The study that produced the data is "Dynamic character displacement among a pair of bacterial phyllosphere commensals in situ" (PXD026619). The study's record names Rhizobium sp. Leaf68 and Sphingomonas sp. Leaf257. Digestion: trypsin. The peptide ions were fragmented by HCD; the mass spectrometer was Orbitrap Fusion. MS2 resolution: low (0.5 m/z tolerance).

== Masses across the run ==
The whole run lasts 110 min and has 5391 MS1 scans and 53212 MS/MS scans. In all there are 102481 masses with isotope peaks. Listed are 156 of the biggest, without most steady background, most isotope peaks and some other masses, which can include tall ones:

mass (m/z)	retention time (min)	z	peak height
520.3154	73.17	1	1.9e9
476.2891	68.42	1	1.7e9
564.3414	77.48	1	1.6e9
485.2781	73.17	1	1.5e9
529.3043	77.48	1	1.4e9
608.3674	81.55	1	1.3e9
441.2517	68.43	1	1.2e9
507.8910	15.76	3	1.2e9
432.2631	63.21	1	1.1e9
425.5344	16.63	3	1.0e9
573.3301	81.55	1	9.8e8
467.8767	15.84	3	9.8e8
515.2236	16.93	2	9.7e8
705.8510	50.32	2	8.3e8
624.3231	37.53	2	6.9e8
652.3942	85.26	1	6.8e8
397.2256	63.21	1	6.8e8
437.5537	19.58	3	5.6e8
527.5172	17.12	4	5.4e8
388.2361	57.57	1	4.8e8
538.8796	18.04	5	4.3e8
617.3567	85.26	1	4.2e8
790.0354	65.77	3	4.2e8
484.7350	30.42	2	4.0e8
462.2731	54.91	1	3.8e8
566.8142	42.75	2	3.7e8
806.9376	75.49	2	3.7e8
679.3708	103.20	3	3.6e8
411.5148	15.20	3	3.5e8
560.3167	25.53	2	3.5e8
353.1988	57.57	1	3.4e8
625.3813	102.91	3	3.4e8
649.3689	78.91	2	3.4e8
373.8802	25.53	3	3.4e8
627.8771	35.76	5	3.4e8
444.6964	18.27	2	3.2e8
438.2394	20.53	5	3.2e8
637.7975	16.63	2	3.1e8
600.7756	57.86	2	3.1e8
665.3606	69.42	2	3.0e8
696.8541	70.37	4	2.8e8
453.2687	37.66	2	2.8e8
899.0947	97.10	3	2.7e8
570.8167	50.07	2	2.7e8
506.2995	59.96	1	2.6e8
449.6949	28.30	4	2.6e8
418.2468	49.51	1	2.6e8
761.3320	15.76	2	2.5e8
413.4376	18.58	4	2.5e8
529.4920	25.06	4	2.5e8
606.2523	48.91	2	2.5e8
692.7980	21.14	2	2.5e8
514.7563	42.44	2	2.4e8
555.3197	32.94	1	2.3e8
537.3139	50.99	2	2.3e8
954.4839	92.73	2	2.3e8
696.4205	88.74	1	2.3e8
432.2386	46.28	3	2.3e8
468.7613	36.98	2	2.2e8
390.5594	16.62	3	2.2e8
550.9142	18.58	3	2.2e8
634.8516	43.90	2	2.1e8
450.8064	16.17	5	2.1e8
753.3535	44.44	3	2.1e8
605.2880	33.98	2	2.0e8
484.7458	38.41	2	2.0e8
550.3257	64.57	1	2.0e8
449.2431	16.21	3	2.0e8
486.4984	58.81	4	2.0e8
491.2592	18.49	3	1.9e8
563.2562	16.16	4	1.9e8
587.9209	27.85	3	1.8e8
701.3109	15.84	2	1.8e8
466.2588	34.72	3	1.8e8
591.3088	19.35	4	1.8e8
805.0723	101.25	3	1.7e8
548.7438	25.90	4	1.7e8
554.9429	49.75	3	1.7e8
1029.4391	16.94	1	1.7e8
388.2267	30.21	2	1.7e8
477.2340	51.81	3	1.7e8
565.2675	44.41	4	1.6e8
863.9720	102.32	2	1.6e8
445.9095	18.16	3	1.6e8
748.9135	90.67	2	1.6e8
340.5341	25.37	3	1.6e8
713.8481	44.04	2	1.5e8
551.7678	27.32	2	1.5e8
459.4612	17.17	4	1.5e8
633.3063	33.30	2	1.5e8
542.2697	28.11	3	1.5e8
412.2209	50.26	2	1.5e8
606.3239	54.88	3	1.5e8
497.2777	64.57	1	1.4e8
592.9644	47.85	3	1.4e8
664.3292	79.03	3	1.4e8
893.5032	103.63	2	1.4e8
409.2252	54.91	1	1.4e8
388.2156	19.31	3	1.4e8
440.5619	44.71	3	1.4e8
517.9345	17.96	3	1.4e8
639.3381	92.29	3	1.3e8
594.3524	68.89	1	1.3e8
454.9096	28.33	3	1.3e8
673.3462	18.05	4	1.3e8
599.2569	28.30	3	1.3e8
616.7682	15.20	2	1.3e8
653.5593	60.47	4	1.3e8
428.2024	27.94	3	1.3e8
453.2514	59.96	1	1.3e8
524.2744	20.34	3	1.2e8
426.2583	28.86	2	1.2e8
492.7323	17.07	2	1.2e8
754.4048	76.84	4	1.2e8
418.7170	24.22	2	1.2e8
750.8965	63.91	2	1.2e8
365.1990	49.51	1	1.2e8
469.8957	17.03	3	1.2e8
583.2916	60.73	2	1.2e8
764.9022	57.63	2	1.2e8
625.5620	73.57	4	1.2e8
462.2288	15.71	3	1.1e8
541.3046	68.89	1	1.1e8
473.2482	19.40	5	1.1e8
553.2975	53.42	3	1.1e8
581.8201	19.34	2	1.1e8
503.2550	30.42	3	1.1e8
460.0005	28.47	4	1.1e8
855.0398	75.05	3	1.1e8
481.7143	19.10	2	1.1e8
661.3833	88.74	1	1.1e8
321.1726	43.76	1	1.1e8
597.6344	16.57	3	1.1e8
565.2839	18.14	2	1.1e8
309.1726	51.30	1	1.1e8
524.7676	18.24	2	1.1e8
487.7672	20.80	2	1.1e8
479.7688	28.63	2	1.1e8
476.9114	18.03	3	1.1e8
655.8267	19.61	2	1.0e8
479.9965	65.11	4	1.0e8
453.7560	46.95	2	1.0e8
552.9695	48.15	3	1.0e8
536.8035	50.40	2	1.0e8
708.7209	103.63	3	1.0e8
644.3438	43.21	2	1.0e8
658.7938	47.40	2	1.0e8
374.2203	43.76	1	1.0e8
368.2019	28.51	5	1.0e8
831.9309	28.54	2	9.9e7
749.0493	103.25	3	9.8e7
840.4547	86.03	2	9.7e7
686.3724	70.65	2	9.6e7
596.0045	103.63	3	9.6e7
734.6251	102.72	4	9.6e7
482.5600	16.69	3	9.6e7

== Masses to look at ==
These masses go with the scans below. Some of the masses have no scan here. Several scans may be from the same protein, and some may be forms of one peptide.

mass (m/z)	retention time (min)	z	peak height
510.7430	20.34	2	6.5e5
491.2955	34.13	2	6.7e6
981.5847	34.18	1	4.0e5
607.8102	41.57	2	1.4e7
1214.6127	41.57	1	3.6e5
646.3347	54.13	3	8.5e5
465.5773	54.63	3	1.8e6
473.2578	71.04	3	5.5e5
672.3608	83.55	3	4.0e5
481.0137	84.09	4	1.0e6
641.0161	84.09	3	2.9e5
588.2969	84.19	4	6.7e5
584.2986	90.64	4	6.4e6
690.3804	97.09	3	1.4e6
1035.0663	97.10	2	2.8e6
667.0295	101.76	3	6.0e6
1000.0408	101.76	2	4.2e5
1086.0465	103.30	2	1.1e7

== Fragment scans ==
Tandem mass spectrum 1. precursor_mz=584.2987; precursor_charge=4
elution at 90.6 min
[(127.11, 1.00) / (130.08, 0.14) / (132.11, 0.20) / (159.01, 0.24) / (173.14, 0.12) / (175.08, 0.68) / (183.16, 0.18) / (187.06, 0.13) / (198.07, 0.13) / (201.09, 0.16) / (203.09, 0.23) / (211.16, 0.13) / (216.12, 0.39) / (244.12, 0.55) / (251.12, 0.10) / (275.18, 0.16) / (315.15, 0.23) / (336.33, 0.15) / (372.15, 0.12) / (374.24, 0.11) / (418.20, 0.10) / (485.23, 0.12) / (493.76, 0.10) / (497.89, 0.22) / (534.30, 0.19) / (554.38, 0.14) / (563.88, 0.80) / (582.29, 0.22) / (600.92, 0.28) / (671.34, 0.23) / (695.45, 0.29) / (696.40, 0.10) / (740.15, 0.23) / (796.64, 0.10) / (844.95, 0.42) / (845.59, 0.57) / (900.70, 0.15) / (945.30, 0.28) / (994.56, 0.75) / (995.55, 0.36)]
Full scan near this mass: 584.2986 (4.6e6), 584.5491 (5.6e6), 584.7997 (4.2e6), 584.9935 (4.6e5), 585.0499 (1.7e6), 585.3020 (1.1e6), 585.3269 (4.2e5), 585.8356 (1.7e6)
Shortlist:
  AMGWAEPIYAHIPLIHGSDGAK | 90%
Protein: Glutamate--tRNA ligase (gltX, A0A147JBE2, Sphingomonas sanguinis)
Identified fragments: y1-NH3 130.08 | Imm-W 159.01 | a2 175.08 | y2-NH3 201.09 | b2 203.09 | y3 275.18 | y7^2 336.33 | y4-H2O or b7^2 372.15 | a4 418.20 | y14^3 493.76 | y10^2 497.89 | y6 534.30 | y11^2 554.38 | y16^3 563.88 | y7 671.34 | y14^2 740.15 | y15^2 796.64 | y16^2 844.95 | y18^2 945.30 | y10 994.56 | y10+i 995.55

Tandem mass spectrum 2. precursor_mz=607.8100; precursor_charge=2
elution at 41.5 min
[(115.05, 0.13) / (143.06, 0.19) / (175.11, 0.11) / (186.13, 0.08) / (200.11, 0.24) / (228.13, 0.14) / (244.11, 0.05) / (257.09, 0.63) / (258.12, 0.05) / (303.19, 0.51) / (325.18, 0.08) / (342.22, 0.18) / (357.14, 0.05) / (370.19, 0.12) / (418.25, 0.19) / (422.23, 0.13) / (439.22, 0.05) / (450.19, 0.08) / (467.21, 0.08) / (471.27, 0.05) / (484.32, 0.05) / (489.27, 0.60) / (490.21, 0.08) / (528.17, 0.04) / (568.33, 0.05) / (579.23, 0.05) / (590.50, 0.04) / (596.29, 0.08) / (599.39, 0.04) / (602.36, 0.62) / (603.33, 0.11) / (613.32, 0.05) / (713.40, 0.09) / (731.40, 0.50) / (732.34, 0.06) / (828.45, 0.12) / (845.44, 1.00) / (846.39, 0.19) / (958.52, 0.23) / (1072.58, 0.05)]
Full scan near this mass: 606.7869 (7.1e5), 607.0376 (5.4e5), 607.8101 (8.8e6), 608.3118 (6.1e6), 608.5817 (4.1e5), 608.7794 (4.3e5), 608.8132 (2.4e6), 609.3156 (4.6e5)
Shortlist:
  AANLNELADGAR | 99%
Protein: Glutamate--tRNA ligase (gltX, A0A147JBE2, Sphingomonas sanguinis)
Identified fragments: a2 115.05 | b2 143.06 | y1 175.11 | y2-H2O 228.13 | b3 257.09 | y3 303.19 | a4 342.22 | b4 370.19 | y4 418.25 | b5-NH3 467.21 | y5-H2O 471.27 | b5 484.32 | y5 489.27 | y5+i 490.21 | b6-NH3 596.29 | y6 602.36 | y6+i 603.33 | b6 613.32 | y7-H2O 713.40 | y7 731.40 | y7+i 732.34 | y8-NH3 828.45 | y8 845.44 | y8+i 846.39 | y9 958.52 | y10 1072.58

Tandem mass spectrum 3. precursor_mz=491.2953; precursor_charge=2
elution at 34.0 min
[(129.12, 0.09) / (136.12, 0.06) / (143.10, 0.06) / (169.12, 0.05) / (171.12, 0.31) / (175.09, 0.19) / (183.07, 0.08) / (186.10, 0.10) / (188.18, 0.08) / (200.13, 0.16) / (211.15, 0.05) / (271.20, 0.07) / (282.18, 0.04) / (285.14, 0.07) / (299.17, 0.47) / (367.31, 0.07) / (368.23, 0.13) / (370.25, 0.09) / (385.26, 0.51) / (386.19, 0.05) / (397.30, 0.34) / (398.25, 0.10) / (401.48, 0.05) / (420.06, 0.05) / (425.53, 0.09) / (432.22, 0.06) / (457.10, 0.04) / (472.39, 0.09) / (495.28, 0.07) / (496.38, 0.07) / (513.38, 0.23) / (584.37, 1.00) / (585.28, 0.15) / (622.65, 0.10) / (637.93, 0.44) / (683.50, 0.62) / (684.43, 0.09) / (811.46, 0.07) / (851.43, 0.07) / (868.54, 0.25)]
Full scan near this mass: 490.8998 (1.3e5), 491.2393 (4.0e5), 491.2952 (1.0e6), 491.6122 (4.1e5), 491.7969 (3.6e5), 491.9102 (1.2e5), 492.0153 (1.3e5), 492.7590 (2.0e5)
Shortlist:
  LGQVAQPLR | 99%
Protein: Glutamate--tRNA ligase (gltX, A0A147JBE2, Sphingomonas sanguinis)
Identified fragments: a2 143.10 | b2 171.12 | y1 175.09 | b3-NH3 282.18 | b3 299.17 | y3-H2O 367.31 | y3-NH3 368.23 | a4 370.25 | y3 385.26 | y3+i 386.19 | b4 398.25 | y4-H2O 495.28 | y4-NH3 496.38 | y4 513.38 | y5 584.37 | y5+i 585.28 | y6 683.50 | y6+i 684.43 | y7 811.46 | y8-NH3 851.43 | y8 868.54

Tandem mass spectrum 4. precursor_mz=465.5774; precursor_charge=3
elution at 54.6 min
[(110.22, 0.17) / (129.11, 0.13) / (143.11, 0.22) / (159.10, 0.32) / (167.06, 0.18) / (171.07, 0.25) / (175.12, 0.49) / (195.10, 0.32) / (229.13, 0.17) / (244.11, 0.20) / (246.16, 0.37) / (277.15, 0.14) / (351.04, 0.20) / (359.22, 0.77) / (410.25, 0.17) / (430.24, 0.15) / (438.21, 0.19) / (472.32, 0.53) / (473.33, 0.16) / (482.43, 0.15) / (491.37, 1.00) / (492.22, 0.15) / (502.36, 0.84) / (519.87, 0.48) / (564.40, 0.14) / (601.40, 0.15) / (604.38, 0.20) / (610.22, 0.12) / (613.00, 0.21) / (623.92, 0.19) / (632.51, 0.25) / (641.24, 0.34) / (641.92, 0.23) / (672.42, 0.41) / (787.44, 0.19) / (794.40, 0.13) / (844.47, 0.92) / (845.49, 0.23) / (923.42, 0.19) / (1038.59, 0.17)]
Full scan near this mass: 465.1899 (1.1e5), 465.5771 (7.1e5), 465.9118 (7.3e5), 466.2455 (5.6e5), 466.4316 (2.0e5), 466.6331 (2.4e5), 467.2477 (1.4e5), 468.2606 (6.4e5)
Shortlist:
  LGWGHGDAEIIAR | 99%
Protein: Glutamate--tRNA ligase (gltX, A0A147JBE2, Sphingomonas sanguinis)
Identified fragments: Imm-H 110.22 | a2 143.11 | Imm-W 159.10 | b2 171.07 | y1 175.12 | y2-NH3 229.13 | y2 246.16 | y3 359.22 | y4 472.32 | y4+i 473.33 | y9-H2O^2 482.43 | y9^2 491.37 | y10^2 519.87 | y5 601.40 | y11^2 613.00 | y12-H2O^2 632.51 | y12^2 641.24 | y6 672.42 | y7 787.44 | b8 794.40 | y8 844.47 | y8+i 845.49 | b9 923.42 | y10 1038.59

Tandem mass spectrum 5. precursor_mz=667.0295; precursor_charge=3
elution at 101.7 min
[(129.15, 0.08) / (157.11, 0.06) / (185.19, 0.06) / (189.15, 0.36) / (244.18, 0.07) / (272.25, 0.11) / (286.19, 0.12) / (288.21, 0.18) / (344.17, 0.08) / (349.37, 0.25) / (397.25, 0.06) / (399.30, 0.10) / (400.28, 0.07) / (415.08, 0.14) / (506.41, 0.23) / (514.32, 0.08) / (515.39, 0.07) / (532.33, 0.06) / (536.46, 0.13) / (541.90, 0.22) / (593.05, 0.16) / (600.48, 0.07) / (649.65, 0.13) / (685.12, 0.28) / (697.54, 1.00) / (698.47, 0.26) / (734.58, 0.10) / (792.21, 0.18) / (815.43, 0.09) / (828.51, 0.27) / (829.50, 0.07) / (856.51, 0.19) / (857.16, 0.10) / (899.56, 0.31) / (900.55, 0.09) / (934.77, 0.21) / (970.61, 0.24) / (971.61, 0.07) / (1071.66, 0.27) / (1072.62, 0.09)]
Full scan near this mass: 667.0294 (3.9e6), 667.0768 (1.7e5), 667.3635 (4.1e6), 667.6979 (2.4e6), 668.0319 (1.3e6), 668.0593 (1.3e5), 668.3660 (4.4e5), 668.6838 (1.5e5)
Shortlist:
  MGVEDVALLTAAMPSLKPR | 99%
Protein: Glutamate--tRNA ligase (gltX, A0A147JBE2, Sphingomonas sanguinis)
Identified fragments: y1-H2O 157.11 | b2 189.15 | y2 272.25 | b3 288.21 | y6^2 349.37 | y7^2 415.08 | b10-H2O^2 506.41 | b5-H2O 514.32 | b5 532.33 | y10^2 536.46 | b11-H2O^2 541.90 | y11^2 593.05 | y5 600.48 | y12^2 649.65 | y13^2 685.12 | y6 697.54 | y6+i 698.47 | y14^2 734.58 | y15^2 792.21 | b8 815.43 | y7 828.51 | y7+i 829.50 | y16^2 856.51 | y8 899.56 | y8+i 900.55 | y18^2 934.77 | y9 970.61 | y9+i 971.61 | y10 1071.66 | y10+i 1072.62

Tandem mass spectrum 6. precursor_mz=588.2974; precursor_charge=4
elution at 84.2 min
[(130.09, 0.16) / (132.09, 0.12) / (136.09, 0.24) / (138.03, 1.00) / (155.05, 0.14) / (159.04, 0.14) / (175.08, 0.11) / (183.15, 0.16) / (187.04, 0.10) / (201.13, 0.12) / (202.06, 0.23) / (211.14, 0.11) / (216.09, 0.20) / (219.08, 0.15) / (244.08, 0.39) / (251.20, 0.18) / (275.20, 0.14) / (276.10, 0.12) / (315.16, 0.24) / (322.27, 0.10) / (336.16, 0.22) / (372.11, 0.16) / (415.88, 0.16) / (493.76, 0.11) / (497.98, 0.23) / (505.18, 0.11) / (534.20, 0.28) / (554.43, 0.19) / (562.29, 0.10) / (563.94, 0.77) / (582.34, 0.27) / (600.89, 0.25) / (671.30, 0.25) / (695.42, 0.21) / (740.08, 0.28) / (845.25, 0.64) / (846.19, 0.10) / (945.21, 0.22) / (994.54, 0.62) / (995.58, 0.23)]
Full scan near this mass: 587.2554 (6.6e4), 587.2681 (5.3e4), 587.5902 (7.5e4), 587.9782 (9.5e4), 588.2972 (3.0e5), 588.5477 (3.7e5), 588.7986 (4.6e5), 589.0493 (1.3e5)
Against scan 1, the neutral mass is about 15.99 Da heavier. Shared peaks include that scan's y10, y10^2, y11^2, y14^2, y14^3, y16^2, y16^3 and y18^2. Moved by the same mass: that scan's b2 to 219.08.
Shortlist:
  AM[Oxidation]GWAEPIYAHIPLIHGSDGAK | 99%
Protein: Glutamate--tRNA ligase (gltX, A0A147JBE2, Sphingomonas sanguinis)
Identified fragments: y1-NH3 130.09 | Imm-Y 136.09 | y3^2 138.03 | Imm-W 159.04 | y2-NH3 or b2-H2O 201.13 | b2 219.08 | y3 275.20 | y7^2 336.16 | y4-H2O 372.11 | y12^3 415.88 | y14^3 493.76 | y10^2 497.98 | a5 505.18 | y6 534.20 | y11^2 554.43 | y16^3 563.94 | y7 671.30 | y14^2 740.08 | y16^2 845.25 | y18^2 945.21 | y10 994.54 | y10+i 995.58

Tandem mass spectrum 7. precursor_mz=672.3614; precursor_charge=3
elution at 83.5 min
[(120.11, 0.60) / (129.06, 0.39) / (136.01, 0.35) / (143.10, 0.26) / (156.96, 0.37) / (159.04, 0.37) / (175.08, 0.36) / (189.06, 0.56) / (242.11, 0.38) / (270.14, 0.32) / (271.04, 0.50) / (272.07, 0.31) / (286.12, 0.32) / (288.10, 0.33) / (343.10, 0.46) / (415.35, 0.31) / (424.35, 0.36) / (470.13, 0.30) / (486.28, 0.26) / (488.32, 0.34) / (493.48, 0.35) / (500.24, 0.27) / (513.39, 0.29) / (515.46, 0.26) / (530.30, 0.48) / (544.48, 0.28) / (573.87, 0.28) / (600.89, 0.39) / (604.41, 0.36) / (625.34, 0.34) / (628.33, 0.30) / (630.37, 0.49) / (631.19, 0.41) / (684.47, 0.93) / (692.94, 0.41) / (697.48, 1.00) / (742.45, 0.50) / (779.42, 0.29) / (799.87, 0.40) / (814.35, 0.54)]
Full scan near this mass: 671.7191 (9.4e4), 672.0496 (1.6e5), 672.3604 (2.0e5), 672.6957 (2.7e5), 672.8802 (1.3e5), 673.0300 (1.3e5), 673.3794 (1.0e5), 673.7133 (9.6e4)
Compared with scan 5, the neutral mass is about 16.00 Da heavier. The peaks in common include that scan's b2, b3 and y6. Shifted by that mass, divided by the ion's charge: that scan's y10^2 to 544.48, y11^2 to 600.89, y13^2 to 692.94, y14^2 to 742.45, y15^2 to 799.87.
Shortlist:
  MGVEDVALLTAAM[Oxidation]PSLKPR | 99%
Protein: Glutamate--tRNA ligase (gltX, A0A147JBE2, Sphingomonas sanguinis)
Identified fragments: y1 175.08 | b2 189.06 | b3 288.10 | y4 513.39 | b10^2 515.46 | y10^2 544.48 | y11^2 600.89 | y13^2 692.94 | y6 697.48 | y14^2 742.45 | y15^2 799.87

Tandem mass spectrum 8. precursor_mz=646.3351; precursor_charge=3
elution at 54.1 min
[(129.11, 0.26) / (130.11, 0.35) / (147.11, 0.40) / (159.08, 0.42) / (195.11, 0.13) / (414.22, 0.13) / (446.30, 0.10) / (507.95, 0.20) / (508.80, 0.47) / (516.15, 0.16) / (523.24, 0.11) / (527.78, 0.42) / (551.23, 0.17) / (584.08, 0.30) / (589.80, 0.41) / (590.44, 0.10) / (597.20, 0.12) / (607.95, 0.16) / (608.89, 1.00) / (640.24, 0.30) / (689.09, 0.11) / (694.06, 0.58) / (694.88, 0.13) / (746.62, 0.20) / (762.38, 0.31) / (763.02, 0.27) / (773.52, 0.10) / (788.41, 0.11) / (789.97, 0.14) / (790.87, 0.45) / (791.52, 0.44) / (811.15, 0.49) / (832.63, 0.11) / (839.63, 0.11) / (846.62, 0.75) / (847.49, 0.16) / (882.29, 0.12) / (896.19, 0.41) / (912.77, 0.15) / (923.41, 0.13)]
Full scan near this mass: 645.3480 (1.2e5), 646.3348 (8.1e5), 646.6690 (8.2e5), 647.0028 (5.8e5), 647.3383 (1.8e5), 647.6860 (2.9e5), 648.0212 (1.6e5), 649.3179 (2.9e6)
Compared with scan 4, this peptide measures about 542.27 Da heavier. Shared peaks include that scan's b9. Shifted by that mass, divided by the ion's charge: that scan's y2 to 788.41 (y7 here), y9^2 to 762.38 (y14^2 here), y10^2 to 790.87 (y15^2 here), y12^2 to 912.77 (y17^2 here).
Shortlist:
  LGWGHGDAEIIARDEAVK | 70%
  LGWGHGDAEIIAREDAVK | 25%
Another sequence also explains some of the peaks.
Protein: Glutamate--tRNA ligase (gltX, A0A147JBE2, Sphingomonas sanguinis), if the peptide is right
Identified fragments (best match): y1-H2O 129.11 | y1 147.11 | Imm-W 159.08 | b4 414.22 | y4 446.30 | y9^2 507.95 | y14^3 508.80 | a5 523.24 | y15^3 527.78 | b5 551.23 | y16^3 589.80 | y11^2 607.95 | y17^3 608.89 | b13^2 689.09 | y13^2 694.06 | b14^2 746.62 | y14^2 762.38 | y7 788.41 | y15^2 790.87 | b15^2 811.15 | b16^2 846.62 | b17^2 896.19 | y17^2 912.77 | b9 923.41

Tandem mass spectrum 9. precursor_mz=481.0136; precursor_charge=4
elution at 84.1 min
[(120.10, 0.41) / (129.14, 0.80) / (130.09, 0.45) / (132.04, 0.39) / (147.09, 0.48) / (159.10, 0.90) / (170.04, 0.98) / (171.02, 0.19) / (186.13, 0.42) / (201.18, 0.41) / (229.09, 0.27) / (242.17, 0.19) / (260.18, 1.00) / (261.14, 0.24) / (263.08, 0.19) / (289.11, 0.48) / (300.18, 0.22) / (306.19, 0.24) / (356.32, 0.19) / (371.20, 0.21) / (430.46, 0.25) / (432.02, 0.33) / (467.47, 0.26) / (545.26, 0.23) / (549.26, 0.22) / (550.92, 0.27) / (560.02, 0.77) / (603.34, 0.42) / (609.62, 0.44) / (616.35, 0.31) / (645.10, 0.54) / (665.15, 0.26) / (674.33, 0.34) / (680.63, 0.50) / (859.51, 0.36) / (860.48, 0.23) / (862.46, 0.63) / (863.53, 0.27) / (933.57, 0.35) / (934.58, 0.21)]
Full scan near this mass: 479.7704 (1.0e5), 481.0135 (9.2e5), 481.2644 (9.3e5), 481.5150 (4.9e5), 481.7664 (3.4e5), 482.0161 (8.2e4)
Shortlist:
  WFDLAAVGKAPSRFDLK | 99%
Protein: Glutamate--tRNA ligase (gltX, A0A147JBE2, Sphingomonas sanguinis)
Identified fragments: Imm-F 120.10 | y1-H2O 129.14 | y1 147.09 | Imm-W 159.10 | y2-H2O 242.17 | y2 260.18 | a2 306.19 | y12^3 or b8^2 430.46 | y7^2 432.02 | y8^2 or b13^3 467.47 | y10-H2O^2 550.92 | y10^2 560.02 | y11^2 609.62 | y12^2 645.10 | y13^2 680.63 | y7 862.46 | y7+i 863.53 | y8 933.57 | y8+i 934.58

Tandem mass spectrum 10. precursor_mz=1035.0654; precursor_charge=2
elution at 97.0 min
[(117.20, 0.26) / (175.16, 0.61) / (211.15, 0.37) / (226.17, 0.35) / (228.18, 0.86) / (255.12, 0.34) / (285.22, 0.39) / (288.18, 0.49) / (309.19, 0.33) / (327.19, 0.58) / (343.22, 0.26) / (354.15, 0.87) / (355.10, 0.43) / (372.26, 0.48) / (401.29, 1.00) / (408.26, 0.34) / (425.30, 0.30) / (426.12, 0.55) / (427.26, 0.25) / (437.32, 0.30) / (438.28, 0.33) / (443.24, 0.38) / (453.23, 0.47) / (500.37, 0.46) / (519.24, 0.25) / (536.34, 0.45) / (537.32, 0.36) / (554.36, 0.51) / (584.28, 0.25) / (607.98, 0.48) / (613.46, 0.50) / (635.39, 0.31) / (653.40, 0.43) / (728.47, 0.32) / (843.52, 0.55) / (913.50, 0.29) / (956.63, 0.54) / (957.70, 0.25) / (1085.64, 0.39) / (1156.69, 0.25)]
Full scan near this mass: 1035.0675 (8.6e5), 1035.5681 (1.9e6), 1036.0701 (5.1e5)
Shortlist:
  VQGSVTVQNAELDDLVLLR | 99%
Protein: Glutamate--tRNA ligase (gltX, A0A147JBE2, Sphingomonas sanguinis)
Identified fragments: y1 175.16 | b2-NH3 211.15 | b2 228.18 | b3 285.22 | y2 288.18 | b4-H2O 354.15 | b4 372.26 | y3 401.29 | a5 443.24 | b5-H2O 453.23 | y4 500.37 | b6-H2O 554.36 | y5 613.46 | b7-H2O 653.40 | y6 728.47 | y7 843.52 | b9 913.50 | y8 956.63 | y8+i 957.70 | y9 1085.64 | y10 1156.69

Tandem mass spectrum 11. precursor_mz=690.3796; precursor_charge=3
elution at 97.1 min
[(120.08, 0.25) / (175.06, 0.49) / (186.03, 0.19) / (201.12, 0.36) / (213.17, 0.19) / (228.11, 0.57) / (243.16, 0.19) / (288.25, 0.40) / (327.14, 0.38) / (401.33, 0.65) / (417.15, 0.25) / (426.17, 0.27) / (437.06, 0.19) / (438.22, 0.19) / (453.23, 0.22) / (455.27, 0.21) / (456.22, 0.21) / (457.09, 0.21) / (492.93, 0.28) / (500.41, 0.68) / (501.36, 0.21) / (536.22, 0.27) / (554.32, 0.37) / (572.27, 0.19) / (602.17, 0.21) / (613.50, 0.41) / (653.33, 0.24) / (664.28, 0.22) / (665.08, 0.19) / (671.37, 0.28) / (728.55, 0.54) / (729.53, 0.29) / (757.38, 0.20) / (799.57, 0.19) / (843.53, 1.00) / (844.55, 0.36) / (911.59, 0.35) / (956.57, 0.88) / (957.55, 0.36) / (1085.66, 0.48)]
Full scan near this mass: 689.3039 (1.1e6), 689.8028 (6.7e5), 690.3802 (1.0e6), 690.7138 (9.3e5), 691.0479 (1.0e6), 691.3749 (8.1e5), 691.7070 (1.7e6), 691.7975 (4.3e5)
The same neutral mass as scan 10, in a different charge state and at about the same time. Recurring here: that scan's y2, y3, y4, y5, y6, y7, y8 and y9.
Shortlist:
  VQGSVTVQNAELDDLVLLR | 99%
Protein: Glutamate--tRNA ligase (gltX, A0A147JBE2, Sphingomonas sanguinis)
Identified fragments: y1 175.06 | y3^2 201.12 | b2 228.11 | y2 288.25 | y3 401.33 | b5-H2O 453.23 | b10^2 492.93 | y4 500.41 | y4+i 501.36 | b6-H2O 554.32 | b6 572.27 | y5 613.50 | b7-H2O 653.33 | b7 or b13^2 671.37 | y6 728.55 | y6+i 729.53 | b8 799.57 | y7 843.53 | y7+i 844.55 | y8 956.57 | y8+i 957.55 | y9 1085.66

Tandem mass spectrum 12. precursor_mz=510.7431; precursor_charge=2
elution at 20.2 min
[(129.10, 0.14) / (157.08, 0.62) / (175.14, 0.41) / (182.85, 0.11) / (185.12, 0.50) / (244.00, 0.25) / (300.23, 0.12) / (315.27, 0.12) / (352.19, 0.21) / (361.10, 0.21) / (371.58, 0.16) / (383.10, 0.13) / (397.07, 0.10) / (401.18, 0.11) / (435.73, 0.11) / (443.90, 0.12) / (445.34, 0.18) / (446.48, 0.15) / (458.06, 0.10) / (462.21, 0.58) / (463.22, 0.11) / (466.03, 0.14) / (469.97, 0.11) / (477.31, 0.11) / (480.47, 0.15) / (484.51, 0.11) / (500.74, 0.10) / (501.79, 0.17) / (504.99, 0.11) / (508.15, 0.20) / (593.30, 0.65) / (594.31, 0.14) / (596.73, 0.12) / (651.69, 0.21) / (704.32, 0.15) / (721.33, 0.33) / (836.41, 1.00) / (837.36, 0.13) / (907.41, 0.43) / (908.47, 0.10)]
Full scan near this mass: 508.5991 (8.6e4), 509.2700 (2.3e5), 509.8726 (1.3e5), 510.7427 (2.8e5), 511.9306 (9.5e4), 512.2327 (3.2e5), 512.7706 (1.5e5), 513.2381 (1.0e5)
Shortlist:
  IADQMTADR | 99%
Protein: Glutamate--tRNA ligase (gltX, A0A147JBE2, Sphingomonas sanguinis)
Identified fragments: a2 or y1-H2O 157.08 | y1 175.14 | b2 185.12 | b3 300.23 | y3 or y6^2 361.10 | y4 462.21 | y4+i 463.22 | prec-H2O^2 501.79 | y5 593.30 | y5+i 594.31 | y6-NH3 704.32 | y6 721.33 | y7 836.41 | y7+i 837.36 | y8 907.41 | y8+i 908.47

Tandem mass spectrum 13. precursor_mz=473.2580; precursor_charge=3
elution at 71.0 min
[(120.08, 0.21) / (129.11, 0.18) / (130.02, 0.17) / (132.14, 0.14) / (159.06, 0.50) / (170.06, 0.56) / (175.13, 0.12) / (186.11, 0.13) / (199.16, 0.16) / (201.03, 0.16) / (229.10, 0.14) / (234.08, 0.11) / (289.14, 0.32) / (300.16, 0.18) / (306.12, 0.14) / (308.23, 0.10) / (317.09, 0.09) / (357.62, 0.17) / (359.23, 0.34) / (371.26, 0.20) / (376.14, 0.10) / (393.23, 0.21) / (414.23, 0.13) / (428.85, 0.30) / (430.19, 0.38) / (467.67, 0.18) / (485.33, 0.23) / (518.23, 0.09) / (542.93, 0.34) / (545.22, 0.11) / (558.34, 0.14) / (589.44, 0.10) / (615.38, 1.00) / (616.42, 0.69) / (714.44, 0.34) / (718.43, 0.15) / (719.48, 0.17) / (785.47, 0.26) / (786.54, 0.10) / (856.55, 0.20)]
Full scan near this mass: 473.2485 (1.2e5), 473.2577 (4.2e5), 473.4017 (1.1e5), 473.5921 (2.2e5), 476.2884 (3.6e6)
Compared with scan 9, the neutral mass is about 503.27 Da lighter. Shifted by that mass, divided by the ion's charge: scan 9's y7 to 359.23 (y3 here), y8 to 430.19 (y4 here), y10^2 to 308.23 (y6^2 here), y11^2 to 357.62 (y7^2 here), y13^2 to 428.85 (y9^2 here).
Shortlist:
  WFDLAAVGKAPSR | 99%
Protein: Glutamate--tRNA ligase (gltX, A0A147JBE2, Sphingomonas sanguinis)
Identified fragments: Imm-F 120.08 | Imm-W 159.06 | y1 175.13 | a2 306.12 | y6^2 308.23 | y7^2 357.62 | y3 359.23 | y8^2 or b7-H2O^2 393.23 | y9^2 428.85 | y4 430.19 | prec-H2O^3 467.67 | y10^2 485.33 | y11^2 542.93 | y5 558.34 | y6 615.38 | y7 714.44 | y8 785.47 | y8+i 786.54 | y9 856.55

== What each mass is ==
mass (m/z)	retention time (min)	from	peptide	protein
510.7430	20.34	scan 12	IADQMTADR	gltX
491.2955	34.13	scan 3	LGQVAQPLR	gltX
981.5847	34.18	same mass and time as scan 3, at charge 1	LGQVAQPLR	gltX
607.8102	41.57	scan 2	AANLNELADGAR	gltX
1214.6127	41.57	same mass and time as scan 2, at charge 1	AANLNELADGAR	gltX
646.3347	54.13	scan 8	LGWGHGDAEIIARDEAVK (uncertain)	gltX, if the peptide is right
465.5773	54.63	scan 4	LGWGHGDAEIIAR	gltX
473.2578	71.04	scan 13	WFDLAAVGKAPSR	gltX
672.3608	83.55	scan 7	MGVEDVALLTAAM[Oxidation]PSLKPR	gltX
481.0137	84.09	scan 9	WFDLAAVGKAPSRFDLK	gltX
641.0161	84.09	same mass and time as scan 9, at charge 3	WFDLAAVGKAPSRFDLK	gltX
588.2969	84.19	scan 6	AM[Oxidation]GWAEPIYAHIPLIHGSDGAK	gltX
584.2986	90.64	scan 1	AMGWAEPIYAHIPLIHGSDGAK	gltX
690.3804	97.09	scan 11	VQGSVTVQNAELDDLVLLR	gltX
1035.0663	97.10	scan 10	VQGSVTVQNAELDDLVLLR	gltX
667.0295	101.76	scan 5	MGVEDVALLTAAMPSLKPR	gltX
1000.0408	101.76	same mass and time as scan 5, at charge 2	MGVEDVALLTAAMPSLKPR	gltX
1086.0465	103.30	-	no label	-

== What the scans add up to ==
- Scans 1, 2, 3, 4, 5, 6, 7, 9, 10, 11, 12 and 13: 9 peptides of Glutamate--tRNA ligase (gltX, A0A147JBE2, Sphingomonas sanguinis). These scans cover residues 170-188, 230-251, 282-294, 300-316, 342-372, 431-439 and 467-475 of its 478 residues. Scan 8 may belong here too.